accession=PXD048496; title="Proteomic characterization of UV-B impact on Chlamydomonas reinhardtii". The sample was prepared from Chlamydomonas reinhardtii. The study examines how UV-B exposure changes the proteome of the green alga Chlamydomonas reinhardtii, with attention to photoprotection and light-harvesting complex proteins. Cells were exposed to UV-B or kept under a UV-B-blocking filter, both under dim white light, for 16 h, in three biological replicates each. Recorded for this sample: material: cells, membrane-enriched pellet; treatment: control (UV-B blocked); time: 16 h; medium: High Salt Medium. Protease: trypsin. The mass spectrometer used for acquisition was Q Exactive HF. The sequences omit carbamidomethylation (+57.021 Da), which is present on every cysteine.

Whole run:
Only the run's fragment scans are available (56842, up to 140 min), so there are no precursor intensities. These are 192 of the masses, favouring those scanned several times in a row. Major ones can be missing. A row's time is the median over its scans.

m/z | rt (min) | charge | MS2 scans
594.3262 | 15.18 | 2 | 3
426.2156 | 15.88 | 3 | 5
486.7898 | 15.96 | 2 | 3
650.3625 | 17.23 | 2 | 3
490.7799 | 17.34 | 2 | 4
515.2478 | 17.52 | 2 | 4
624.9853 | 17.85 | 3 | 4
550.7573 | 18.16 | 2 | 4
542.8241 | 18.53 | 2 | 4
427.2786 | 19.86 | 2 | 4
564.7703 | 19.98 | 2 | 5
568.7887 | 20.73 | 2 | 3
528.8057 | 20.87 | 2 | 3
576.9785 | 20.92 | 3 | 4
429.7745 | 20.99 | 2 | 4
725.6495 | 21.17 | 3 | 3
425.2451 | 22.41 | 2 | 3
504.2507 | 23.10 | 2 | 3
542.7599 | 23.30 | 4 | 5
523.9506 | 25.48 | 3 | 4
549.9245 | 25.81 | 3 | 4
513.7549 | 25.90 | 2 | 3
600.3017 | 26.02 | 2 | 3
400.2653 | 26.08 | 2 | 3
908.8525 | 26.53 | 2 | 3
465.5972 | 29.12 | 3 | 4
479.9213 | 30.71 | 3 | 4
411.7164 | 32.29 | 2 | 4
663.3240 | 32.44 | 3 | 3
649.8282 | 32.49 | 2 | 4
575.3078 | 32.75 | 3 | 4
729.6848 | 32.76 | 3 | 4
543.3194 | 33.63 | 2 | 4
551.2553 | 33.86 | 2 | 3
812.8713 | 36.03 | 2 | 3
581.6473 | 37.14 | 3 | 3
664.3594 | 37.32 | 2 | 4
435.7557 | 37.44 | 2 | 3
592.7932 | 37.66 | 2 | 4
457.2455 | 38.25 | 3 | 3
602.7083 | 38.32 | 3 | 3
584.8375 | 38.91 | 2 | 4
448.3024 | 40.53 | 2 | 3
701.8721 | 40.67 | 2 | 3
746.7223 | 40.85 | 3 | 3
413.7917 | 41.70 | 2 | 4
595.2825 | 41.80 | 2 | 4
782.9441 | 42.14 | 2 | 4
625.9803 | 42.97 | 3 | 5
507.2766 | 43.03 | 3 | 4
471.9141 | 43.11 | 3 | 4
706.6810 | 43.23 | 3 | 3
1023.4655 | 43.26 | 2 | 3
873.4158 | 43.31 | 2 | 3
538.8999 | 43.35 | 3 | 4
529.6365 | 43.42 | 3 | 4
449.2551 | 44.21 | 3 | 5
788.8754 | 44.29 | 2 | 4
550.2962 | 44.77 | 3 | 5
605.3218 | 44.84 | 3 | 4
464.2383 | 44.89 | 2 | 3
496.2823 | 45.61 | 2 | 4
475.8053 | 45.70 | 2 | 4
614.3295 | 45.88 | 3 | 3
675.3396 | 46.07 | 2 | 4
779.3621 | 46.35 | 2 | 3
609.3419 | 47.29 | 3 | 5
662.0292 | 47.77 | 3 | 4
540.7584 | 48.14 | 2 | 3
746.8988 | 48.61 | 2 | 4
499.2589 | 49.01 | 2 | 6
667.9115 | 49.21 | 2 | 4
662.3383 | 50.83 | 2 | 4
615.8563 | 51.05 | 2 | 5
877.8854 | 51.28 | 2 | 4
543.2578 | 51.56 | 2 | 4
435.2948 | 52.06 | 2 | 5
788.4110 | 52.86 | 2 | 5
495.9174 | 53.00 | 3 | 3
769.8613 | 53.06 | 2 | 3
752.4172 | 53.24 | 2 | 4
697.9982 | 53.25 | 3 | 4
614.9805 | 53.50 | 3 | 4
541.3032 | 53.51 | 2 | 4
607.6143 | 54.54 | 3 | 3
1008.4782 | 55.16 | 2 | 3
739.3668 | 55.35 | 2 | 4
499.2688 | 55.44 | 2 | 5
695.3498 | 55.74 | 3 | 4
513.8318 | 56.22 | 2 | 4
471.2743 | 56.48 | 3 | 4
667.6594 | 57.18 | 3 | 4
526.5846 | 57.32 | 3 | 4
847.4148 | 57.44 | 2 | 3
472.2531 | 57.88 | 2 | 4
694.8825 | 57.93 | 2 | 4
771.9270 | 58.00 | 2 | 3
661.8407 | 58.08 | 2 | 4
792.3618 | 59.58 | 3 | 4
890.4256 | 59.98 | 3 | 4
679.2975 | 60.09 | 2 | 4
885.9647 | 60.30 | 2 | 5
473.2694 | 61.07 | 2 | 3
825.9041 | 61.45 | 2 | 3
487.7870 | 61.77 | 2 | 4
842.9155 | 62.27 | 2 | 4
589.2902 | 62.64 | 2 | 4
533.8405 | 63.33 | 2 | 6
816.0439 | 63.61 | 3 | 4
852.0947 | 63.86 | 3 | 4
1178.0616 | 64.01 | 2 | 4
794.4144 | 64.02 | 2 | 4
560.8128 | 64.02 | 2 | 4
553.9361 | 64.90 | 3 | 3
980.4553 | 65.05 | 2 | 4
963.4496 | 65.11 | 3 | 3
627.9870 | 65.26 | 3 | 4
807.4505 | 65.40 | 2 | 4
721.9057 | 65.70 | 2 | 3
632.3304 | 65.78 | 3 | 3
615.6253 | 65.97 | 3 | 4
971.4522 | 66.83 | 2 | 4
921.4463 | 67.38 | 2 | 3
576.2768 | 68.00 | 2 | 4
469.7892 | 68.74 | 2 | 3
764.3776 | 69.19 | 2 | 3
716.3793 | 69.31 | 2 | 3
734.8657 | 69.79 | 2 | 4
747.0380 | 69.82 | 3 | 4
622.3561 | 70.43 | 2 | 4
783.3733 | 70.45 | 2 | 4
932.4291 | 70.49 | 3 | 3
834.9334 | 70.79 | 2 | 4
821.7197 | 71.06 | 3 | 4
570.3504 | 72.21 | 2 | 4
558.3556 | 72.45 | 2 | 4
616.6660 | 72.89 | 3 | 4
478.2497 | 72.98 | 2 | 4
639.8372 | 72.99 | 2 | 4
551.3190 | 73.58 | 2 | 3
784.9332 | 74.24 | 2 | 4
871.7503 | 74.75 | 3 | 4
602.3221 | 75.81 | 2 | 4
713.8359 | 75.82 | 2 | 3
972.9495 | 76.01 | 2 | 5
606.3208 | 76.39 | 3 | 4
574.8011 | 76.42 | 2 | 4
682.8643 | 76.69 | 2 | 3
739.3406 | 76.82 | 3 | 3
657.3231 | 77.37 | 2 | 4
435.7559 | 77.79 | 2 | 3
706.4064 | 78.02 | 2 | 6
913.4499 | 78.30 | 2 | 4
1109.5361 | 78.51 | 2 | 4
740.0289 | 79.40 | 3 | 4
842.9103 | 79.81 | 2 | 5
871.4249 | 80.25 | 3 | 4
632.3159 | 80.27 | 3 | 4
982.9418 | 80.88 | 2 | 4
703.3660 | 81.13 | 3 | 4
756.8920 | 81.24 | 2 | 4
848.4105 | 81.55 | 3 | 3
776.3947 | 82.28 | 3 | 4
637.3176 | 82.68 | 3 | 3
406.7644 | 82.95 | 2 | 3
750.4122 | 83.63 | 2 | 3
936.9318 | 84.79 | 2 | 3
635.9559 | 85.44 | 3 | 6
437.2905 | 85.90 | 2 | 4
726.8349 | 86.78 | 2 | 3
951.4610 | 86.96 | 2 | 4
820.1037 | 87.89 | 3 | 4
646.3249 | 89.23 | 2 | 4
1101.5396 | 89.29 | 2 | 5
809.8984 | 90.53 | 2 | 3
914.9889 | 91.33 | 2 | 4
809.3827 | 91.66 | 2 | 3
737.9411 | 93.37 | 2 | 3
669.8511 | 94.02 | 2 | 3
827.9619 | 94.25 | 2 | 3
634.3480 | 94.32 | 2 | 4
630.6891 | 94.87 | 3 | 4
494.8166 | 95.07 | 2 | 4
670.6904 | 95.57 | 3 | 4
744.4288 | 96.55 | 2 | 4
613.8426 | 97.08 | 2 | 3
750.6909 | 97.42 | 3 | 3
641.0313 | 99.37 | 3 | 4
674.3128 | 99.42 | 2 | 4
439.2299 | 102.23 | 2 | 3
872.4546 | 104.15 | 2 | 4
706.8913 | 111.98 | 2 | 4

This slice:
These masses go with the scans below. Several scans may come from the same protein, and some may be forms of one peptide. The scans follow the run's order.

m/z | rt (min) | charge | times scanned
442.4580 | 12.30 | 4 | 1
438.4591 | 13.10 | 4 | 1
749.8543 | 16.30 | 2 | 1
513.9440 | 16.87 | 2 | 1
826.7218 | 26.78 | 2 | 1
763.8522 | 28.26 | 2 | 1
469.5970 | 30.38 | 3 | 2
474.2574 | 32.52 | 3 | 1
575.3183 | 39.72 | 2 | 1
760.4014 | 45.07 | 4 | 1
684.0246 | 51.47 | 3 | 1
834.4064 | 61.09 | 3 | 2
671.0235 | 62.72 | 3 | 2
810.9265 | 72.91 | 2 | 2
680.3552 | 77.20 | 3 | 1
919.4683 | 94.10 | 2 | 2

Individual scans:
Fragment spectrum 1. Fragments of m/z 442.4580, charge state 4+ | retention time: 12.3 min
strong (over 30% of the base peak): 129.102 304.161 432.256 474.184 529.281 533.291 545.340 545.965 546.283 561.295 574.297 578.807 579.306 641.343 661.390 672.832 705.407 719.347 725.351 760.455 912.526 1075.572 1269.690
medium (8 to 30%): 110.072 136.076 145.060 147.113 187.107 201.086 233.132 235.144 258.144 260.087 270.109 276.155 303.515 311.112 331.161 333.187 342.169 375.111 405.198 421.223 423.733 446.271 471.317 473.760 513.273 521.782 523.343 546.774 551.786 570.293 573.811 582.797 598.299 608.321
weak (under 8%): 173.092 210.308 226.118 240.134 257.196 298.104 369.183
Peptide matches:
#1 SGDVDM[Oxidation]AEADVKKEEK, probability 0.99
From: Uncharacterized protein (CHLRE_03g172950v5, A0A2K3DX78)
Peak annotations: y1-H2O 129.102 | b2 145.060 | y1 147.113 | y2-H2O 258.144 | b3 260.087 | y2 276.155 | y3 405.198 | y8 2+ 473.760 | b5 474.184 | y9-H2O 2+ 529.281 | y4 533.291 | y10 2+ 573.811 | y5 661.390 | y6 760.455 | y9 1075.572

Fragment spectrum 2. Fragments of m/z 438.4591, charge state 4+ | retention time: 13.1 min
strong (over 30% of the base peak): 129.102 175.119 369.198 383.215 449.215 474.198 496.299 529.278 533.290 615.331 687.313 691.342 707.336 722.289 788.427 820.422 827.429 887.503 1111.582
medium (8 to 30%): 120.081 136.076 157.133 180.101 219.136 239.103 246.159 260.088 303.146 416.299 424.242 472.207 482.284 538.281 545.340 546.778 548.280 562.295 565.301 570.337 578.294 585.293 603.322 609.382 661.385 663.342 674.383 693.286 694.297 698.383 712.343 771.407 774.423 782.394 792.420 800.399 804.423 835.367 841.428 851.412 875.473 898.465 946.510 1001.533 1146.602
Compared with scan 1, this peptide measures about 16.00 Da lighter. Shared peaks include that scan's b3, y4 and y5.
Peptide matches:
#1 SGDVDMAEADVKKEEK, probability 0.90
From: Uncharacterized protein (CHLRE_03g172950v5, A0A2K3DX78)
Peak annotations: y1-H2O 129.102 | b3 260.088 | y9-H2O 2+ 529.278 | y4 533.290 | y9 2+ 538.281 | y10-NH3 2+ 565.301 | y5 661.385 | y7 875.473 | y8 946.510 | y10 1146.602

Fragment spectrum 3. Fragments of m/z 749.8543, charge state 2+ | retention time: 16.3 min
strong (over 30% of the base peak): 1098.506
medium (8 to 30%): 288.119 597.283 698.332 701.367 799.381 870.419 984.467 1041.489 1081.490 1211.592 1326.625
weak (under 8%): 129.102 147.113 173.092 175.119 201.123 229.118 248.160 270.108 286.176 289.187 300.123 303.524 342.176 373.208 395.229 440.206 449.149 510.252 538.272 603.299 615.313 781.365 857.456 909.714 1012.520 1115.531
Peptide matches:
#1 TADLGGNATTSDFTK, probability 0.99
From: Isopropylmalate dehydrogenase-like domain-containing protein (CHLRE_02g143250v5, A0A2K3E3Z0)
Peak annotations: y1-H2O 129.102 | y1 147.113 | b2 173.092 | int(DL-CO) 201.123 | int(DL) 229.118 | y2 248.160 | b3-H2O 270.108 | b3 288.119 | int(LGGN) 342.176 | y3 395.229 | y4 510.252 | y5 597.283 | y6 698.332 | y7-H2O 781.365 | y7 799.381 | y8 870.419 | y9 984.467 | y10 1041.489 | y11 1098.506 | y12 1211.592 | y13 1326.625

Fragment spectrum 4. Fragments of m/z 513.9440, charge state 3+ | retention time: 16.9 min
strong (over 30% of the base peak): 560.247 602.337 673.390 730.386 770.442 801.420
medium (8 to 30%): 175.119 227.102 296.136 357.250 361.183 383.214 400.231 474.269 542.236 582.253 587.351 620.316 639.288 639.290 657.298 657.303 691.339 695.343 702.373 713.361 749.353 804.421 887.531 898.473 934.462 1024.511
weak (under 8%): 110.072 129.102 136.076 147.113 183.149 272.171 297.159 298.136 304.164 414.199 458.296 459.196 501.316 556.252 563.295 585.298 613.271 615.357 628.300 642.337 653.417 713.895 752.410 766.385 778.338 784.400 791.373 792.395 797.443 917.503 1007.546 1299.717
Peptide matches:
#1 TGHYTPIPAGSTPLK, probability 0.99
From: Uncharacterized protein (CHLRE_03g172950v5, A0A2K3DX78)
Peak annotations: imm(H) 110.072 | y1-H2O 129.102 | imm(Y) 136.076 | y1 147.113 | b3 296.136 | y3 357.250 | int(PAGST) 414.199 | y4 458.296 | b4 459.196 | b5-H2O 542.236 | b5 560.247 | b6-H2O 639.288 | b6 657.298 | y7 673.390 | y8 770.442

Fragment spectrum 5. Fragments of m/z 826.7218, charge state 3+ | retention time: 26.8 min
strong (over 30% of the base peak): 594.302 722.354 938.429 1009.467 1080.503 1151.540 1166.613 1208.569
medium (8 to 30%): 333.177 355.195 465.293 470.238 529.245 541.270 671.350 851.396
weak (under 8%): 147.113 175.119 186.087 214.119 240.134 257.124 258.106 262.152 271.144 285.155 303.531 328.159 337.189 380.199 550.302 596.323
Peptide matches:
#1 GQAAAAAAAEAQEQGAAASEQGGAFSR at M+2, probability 0.99
From: Uncharacterized protein (CHLRE_06g286000v5, A0A2K3DQ06)
Peak annotations: y1 175.119 | b2 186.087 | int(AAA) 214.119 | b3 257.124 | int(QE) 258.106 | y2 262.152 | int(AAAA) 285.155 | b4 328.159 | b6 470.238 | b7 541.270 | y6 594.302 | y7 722.354 | y8 851.396 | y9 938.429 | y10 1009.467 | y11 1080.503 | y12 1151.540 | y13 1208.569

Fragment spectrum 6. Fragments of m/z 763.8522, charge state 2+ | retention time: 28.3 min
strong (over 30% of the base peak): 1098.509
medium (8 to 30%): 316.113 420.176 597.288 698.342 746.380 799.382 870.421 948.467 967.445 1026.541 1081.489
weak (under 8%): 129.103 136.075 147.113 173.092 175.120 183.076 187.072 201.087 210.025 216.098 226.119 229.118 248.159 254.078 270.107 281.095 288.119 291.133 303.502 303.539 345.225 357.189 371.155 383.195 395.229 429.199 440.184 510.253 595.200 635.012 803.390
Relative to scan 3, the neutral mass is about 28.00 Da heavier. The peaks in common include that scan's y2, y3, y4, y5, y6, y7, y8 and y11. Shifted by that mass: scan 3's b2 to 201.087, b3 to 316.113.
Peptide matches:
#1 [Formyl]-TADLGGNATTSDFTK, probability 0.85
From: Isopropylmalate dehydrogenase-like domain-containing protein (CHLRE_02g143250v5, A0A2K3E3Z0)
Peak annotations: y1-H2O 129.103 | y1 147.113 | a2 173.092 | b2-H2O 183.076 | int(AD) 187.072 | b2 201.087 | int(DL) 229.118 | y2 248.159 | a3 288.119 | b3 316.113 | y3 395.229 | b4 429.199 | y4 510.253 | y5 597.288 | y6 698.342 | y7 799.382 | y8 870.421 | y9-NH3 967.445 | y11-NH3 1081.489 | y11 1098.509

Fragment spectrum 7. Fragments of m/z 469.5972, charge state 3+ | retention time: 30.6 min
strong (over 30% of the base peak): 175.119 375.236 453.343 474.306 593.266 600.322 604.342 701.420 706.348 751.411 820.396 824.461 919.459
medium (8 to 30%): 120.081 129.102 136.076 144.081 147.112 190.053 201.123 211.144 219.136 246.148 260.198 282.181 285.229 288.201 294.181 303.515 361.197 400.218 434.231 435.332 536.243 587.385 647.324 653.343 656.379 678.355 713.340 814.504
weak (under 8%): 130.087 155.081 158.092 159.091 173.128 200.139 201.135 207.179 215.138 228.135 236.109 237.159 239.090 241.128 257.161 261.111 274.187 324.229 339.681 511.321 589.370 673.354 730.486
Peptide matches:
#1 TRYDGINLVTVR, probability 0.99
From: Isopropylmalate dehydrogenase-like domain-containing protein (CHLRE_02g143250v5, A0A2K3E3Z0)
Peak annotations: imm(Y) 136.076 | y1-NH3 158.092 | int(VT-CO) 173.128 | y1 175.119 | int(IN-CO) 200.139 | int(VT) 201.123 | int(IN) 228.135 | b2-NH3 241.128 | y2-NH3 257.161 | y2 274.187 | y3 375.236 | y4 474.306 | b4 536.243 | y5 587.385 | b5 593.266 | a6 678.355 | y6 701.420 | b6 706.348 | y7 814.504 | b7 820.396

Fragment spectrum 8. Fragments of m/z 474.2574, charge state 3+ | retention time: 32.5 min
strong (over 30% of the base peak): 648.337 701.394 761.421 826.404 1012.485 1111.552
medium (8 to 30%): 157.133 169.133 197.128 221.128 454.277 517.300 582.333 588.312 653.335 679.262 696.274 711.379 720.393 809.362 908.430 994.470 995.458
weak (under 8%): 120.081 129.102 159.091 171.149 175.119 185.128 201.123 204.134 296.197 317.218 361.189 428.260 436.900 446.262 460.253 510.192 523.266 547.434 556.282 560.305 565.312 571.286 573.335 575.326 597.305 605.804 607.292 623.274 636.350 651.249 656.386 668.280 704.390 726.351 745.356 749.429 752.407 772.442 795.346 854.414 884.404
Peptide matches:
#1 IPVVWDEQHIGK, probability 0.99
From: Isopropylmalate dehydrogenase-like domain-containing protein (CHLRE_02g143250v5, A0A2K3E3Z0)
Peak annotations: y1-H2O 129.102 | imm(W) 159.091 | y2 204.134 | int(PVV) 296.197 | y3 317.218 | y4 454.277 | int(DEQH) 510.192 | y9 2+ 556.282 | y5-NH3 565.312 | y5 582.333 | y10-NH3 2+ 597.305 | y6 711.379 | y7 826.404 | y8-H2O 994.470 | y8-NH3 995.458 | y8 1012.485 | y9 1111.552

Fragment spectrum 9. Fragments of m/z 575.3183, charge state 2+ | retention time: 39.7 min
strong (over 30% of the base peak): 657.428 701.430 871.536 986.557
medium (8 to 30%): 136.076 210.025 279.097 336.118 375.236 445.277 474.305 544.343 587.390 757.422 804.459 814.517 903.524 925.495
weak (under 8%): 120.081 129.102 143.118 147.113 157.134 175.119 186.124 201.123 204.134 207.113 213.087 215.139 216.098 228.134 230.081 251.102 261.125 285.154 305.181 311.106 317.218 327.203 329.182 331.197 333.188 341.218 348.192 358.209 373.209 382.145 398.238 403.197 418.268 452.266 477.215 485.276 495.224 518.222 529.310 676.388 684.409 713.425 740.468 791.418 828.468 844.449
Compared with scan 7, this peptide measures about 257.15 Da lighter. Shared peaks include that scan's y1, y3, y4, y5, y6 and y7. Moved by the same mass: that scan's b4 to 279.097 (b2 here), b5 to 336.118 (b3 here).
Peptide matches:
#1 YDGINLVTVR, probability 0.99
From: Isopropylmalate dehydrogenase-like domain-containing protein (CHLRE_02g143250v5, A0A2K3E3Z0)
Peak annotations: imm(Y) 136.076 | y1 175.119 | int(VT) 201.123 | int(IN) 228.134 | a2 251.102 | b2 279.097 | int(GIN) 285.154 | int(NLV) 327.203 | b3 336.118 | int(INL) 341.218 | y3-NH3 358.209 | y3 375.236 | int(GINL) 398.238 | y4 474.305 | y9-NH3 2+ 485.276 | y5 587.390 | y6-NH3 684.409 | y6 701.430 | y7 814.517 | y8 871.536 | y9 986.557

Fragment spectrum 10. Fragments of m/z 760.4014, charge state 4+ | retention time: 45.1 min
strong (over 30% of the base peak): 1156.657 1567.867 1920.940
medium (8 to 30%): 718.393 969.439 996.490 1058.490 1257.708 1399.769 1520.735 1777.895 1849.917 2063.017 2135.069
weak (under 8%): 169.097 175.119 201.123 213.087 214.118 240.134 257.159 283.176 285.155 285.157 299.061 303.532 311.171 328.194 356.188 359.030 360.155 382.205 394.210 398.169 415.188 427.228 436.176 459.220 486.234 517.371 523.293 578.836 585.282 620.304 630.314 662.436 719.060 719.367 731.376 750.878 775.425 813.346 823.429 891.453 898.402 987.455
Peptide matches:
#1 SLPDFVANGGASAAAAAPAAATPVEIKEEGKK, probability 0.60
From: Uncharacterized protein (CHLRE_03g172950v5, A0A2K3DX78), if the peptide is right
Peak annotations: b2 201.123 | int(AAA) 214.118 | int(AAP) 240.134 | int(VAN) 285.155 | int(AAAP) 311.171 | int(PDF) 360.155 | y15 3+ 523.293 | y10 2+ 578.836 | y15-H2O 2+ 775.425 | y10 1156.657 | y11 1257.708 | y13 1399.769 | y15 1567.867

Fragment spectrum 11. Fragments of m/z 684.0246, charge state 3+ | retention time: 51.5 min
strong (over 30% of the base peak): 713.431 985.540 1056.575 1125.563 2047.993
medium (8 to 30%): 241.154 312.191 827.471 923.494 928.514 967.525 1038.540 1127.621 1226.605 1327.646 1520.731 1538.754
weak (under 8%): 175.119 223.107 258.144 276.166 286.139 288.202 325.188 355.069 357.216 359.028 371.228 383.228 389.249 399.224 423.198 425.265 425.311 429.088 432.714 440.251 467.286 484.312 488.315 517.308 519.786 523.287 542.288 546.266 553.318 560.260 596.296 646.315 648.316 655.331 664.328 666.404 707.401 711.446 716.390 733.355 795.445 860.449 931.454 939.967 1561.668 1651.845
Peptide matches:
#1 N[Deamidated]GLLLPNTTSDQELQHIR, probability 0.95
From: Eukaryotic translation initiation factor 6 (EIF6, A8HUE0)
Peak annotations: y1 175.119 | a3 258.144 | b3 286.139 | y2 288.202 | y5-NH3 2+ 325.188 | a4 371.228 | b4 399.224 | y3 425.265 | y4 553.318 | y11-H2O 2+ 655.331 | y11 2+ 664.328 | y5 666.404 | y6 795.445 | y7 923.494 | y8 1038.540 | y9 1125.563 | y10 1226.605 | y11 1327.646 | y13-H2O 1520.731 | y13 1538.754 | y14 1651.845

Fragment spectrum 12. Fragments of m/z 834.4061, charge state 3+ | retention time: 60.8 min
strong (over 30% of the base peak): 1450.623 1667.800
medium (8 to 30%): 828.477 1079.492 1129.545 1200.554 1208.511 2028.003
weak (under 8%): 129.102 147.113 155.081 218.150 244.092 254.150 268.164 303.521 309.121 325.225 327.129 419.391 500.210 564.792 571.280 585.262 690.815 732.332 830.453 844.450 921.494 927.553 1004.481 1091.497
Peptide matches:
#1 ENTEGEYSGLEHEVVPGVVESLK, probability 0.90
From: Isopropylmalate dehydrogenase-like domain-containing protein (CHLRE_02g143250v5, A0A2K3E3Z0)
Peak annotations: y1-H2O 129.102 | y1 147.113 | b2 244.092 | int(VPG) 254.150 | b3-H2O 327.129 | y8 828.477 | y17 2+ 921.494 | y9 927.553 | b19-H2O 2+ 1004.481 | y21 2+ 1129.545 | y19 2028.003

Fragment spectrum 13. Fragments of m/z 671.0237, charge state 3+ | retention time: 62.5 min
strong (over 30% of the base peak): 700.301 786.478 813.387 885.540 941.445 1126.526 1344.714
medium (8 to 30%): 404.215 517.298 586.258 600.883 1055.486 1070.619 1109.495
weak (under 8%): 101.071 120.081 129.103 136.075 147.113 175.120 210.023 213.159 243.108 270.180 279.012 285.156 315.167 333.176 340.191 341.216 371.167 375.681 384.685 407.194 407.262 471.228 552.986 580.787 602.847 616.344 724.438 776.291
Peptide matches:
#1 RQEGDNIQNAVLGVIAEGK, probability 0.99
From: Isopropylmalate dehydrogenase-like domain-containing protein (CHLRE_02g143250v5, A0A2K3E3Z0)
Peak annotations: imm(Q) 101.071 | y1-H2O 129.103 | y1 147.113 | int(VL) 213.159 | int(QN) 243.108 | int(VLG) 270.180 | int(NAV) 285.156 | y3-H2O 315.167 | y3 333.176 | int(AVLG) 341.216 | y4 404.215 | b7 2+ 407.194 | b4 471.228 | y5 517.298 | b5 586.258 | b6 700.301 | y8 786.478 | b7 813.387 | y9 885.540 | b8 941.445 | b9 1055.486 | y11 1070.619 | b10-NH3 1109.495 | b10 1126.526

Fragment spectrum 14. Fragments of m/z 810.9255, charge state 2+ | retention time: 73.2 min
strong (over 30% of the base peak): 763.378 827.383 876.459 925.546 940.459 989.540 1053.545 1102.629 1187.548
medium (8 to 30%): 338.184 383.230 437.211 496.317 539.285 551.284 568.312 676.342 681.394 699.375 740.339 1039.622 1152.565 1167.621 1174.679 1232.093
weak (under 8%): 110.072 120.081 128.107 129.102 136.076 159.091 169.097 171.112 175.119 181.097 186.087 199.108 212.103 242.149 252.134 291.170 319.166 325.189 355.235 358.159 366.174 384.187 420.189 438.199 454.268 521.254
Peptide matches:
#1 ANPTALLLSSAM[Oxidation]M[Oxidation]LR, probability 0.99
From: Isopropylmalate dehydrogenase-like domain-containing protein (CHLRE_02g143250v5, A0A2K3E3Z0)
Peak annotations: y1 175.119 | b2 186.087 | b4-H2O 366.174 | int(PTAL) 383.230 | b4 384.187 | b5-H2O 437.211 | b5-NH3 438.199 | int(PTALL) 496.317 | b6-NH3 551.284 | b6 568.312 | y6-CH4SO 676.342 | b7 681.394 | y6 740.339 | y7-CH4SO 763.378 | y7 827.383 | y8-CH4SO 876.459 | y8 940.459 | y9-CH4SO 989.540 | y9 1053.545 | y10-CH4SO 1102.629

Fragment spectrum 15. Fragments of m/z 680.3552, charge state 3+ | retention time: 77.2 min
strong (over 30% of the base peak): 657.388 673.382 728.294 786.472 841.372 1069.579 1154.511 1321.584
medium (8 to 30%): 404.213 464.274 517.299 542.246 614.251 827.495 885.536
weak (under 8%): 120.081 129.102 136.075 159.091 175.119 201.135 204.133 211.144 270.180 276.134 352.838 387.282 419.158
Compared with scan 13, the neutral mass is about 27.99 Da heavier. Shared peaks include scan 13's y4, y5, y8 and y9. Moved by the same mass: that scan's b5 to 614.251, b6 to 728.294, b7 to 841.372, b10 to 1154.511.
Peptide matches:
#1 [Formyl]-RQEGDNIQNAVLGVIAEGK, probability 0.80
From: Isopropylmalate dehydrogenase-like domain-containing protein (CHLRE_02g143250v5, A0A2K3E3Z0), if the peptide is right
Peak annotations: y1-H2O 129.102 | y2 204.133 | int(VLG) 270.180 | y4 404.213 | y5 517.299 | b9 2+ 542.246 | b5 614.251 | y7 673.382 | b6 728.294 | y8 786.472 | b7 841.372 | y9 885.536 | b10 1154.511

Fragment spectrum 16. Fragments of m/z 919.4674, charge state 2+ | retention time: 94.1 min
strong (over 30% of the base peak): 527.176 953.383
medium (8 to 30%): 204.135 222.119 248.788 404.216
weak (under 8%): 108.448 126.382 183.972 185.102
Compared with scan 13, the neutral mass is about 173.13 Da lighter. Shared peaks include scan 13's y4. Shifted by that mass: scan 13's b6 to 527.176 (b5 here), b10 to 953.383 (b9 here).
Peptide matches:
#1 [Gln->pyro-Glu]-QEGDNIQNAVLGVIAEGK, probability 0.60
From: Isopropylmalate dehydrogenase-like domain-containing protein (CHLRE_02g143250v5, A0A2K3E3Z0), if the peptide is right
Peak annotations: y2 204.135 | y4 404.216 | b5 527.176 | b9 953.383

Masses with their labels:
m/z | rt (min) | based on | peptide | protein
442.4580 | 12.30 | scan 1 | SGDVDM[Oxidation]AEADVKKEEK | Uncharacterized protein (A0A2K3DX78)
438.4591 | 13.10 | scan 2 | SGDVDMAEADVKKEEK | Uncharacterized protein (A0A2K3DX78)
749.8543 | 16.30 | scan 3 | TADLGGNATTSDFTK | Isopropylmalate dehydrogenase-like domain-containing protein (A0A2K3E3Z0)
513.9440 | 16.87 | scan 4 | TGHYTPIPAGSTPLK | Uncharacterized protein (A0A2K3DX78)
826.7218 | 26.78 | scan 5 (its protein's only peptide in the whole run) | GQAAAAAAAEAQEQGAAASEQGGAFSR at M+2 | Uncharacterized protein (A0A2K3DQ06) (rests on one peptide)
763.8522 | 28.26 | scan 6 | [Formyl]-TADLGGNATTSDFTK | Isopropylmalate dehydrogenase-like domain-containing protein (A0A2K3E3Z0)
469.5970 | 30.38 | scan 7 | TRYDGINLVTVR | Isopropylmalate dehydrogenase-like domain-containing protein (A0A2K3E3Z0)
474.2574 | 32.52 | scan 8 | IPVVWDEQHIGK | Isopropylmalate dehydrogenase-like domain-containing protein (A0A2K3E3Z0)
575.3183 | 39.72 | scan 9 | YDGINLVTVR | Isopropylmalate dehydrogenase-like domain-containing protein (A0A2K3E3Z0)
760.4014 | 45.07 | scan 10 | SLPDFVANGGASAAAAAPAAATPVEIKEEGKK (uncertain) | Uncharacterized protein (A0A2K3DX78), if the peptide is right
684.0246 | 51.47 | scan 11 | N[Deamidated]GLLLPNTTSDQELQHIR | EIF6
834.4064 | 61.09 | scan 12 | ENTEGEYSGLEHEVVPGVVESLK | Isopropylmalate dehydrogenase-like domain-containing protein (A0A2K3E3Z0)
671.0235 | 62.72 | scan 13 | RQEGDNIQNAVLGVIAEGK | Isopropylmalate dehydrogenase-like domain-containing protein (A0A2K3E3Z0)
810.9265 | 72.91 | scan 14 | ANPTALLLSSAM[Oxidation]M[Oxidation]LR | Isopropylmalate dehydrogenase-like domain-containing protein (A0A2K3E3Z0)
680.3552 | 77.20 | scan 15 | [Formyl]-RQEGDNIQNAVLGVIAEGK (uncertain) | Isopropylmalate dehydrogenase-like domain-containing protein (A0A2K3E3Z0), if the peptide is right
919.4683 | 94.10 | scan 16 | [Gln->pyro-Glu]-QEGDNIQNAVLGVIAEGK (uncertain) | Isopropylmalate dehydrogenase-like domain-containing protein (A0A2K3E3Z0), if the peptide is right

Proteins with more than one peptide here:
- Scans 1, 2 and 4: 2 peptides of Uncharacterized protein (CHLRE_03g172950v5, A0A2K3DX78). These scans cover residues 66-80 and 458-473 of its 525 residues. Scan 10 may belong here too.
- Scans 3, 6, 7, 8, 9, 12, 13 and 14: 7 peptides of Isopropylmalate dehydrogenase-like domain-containing protein (CHLRE_02g143250v5, A0A2K3E3Z0). These scans cover residues 37-48, 113-147, 280-294, 299-317 and 320-334 of its 341 residues. Scans 15 and 16 may belong here too.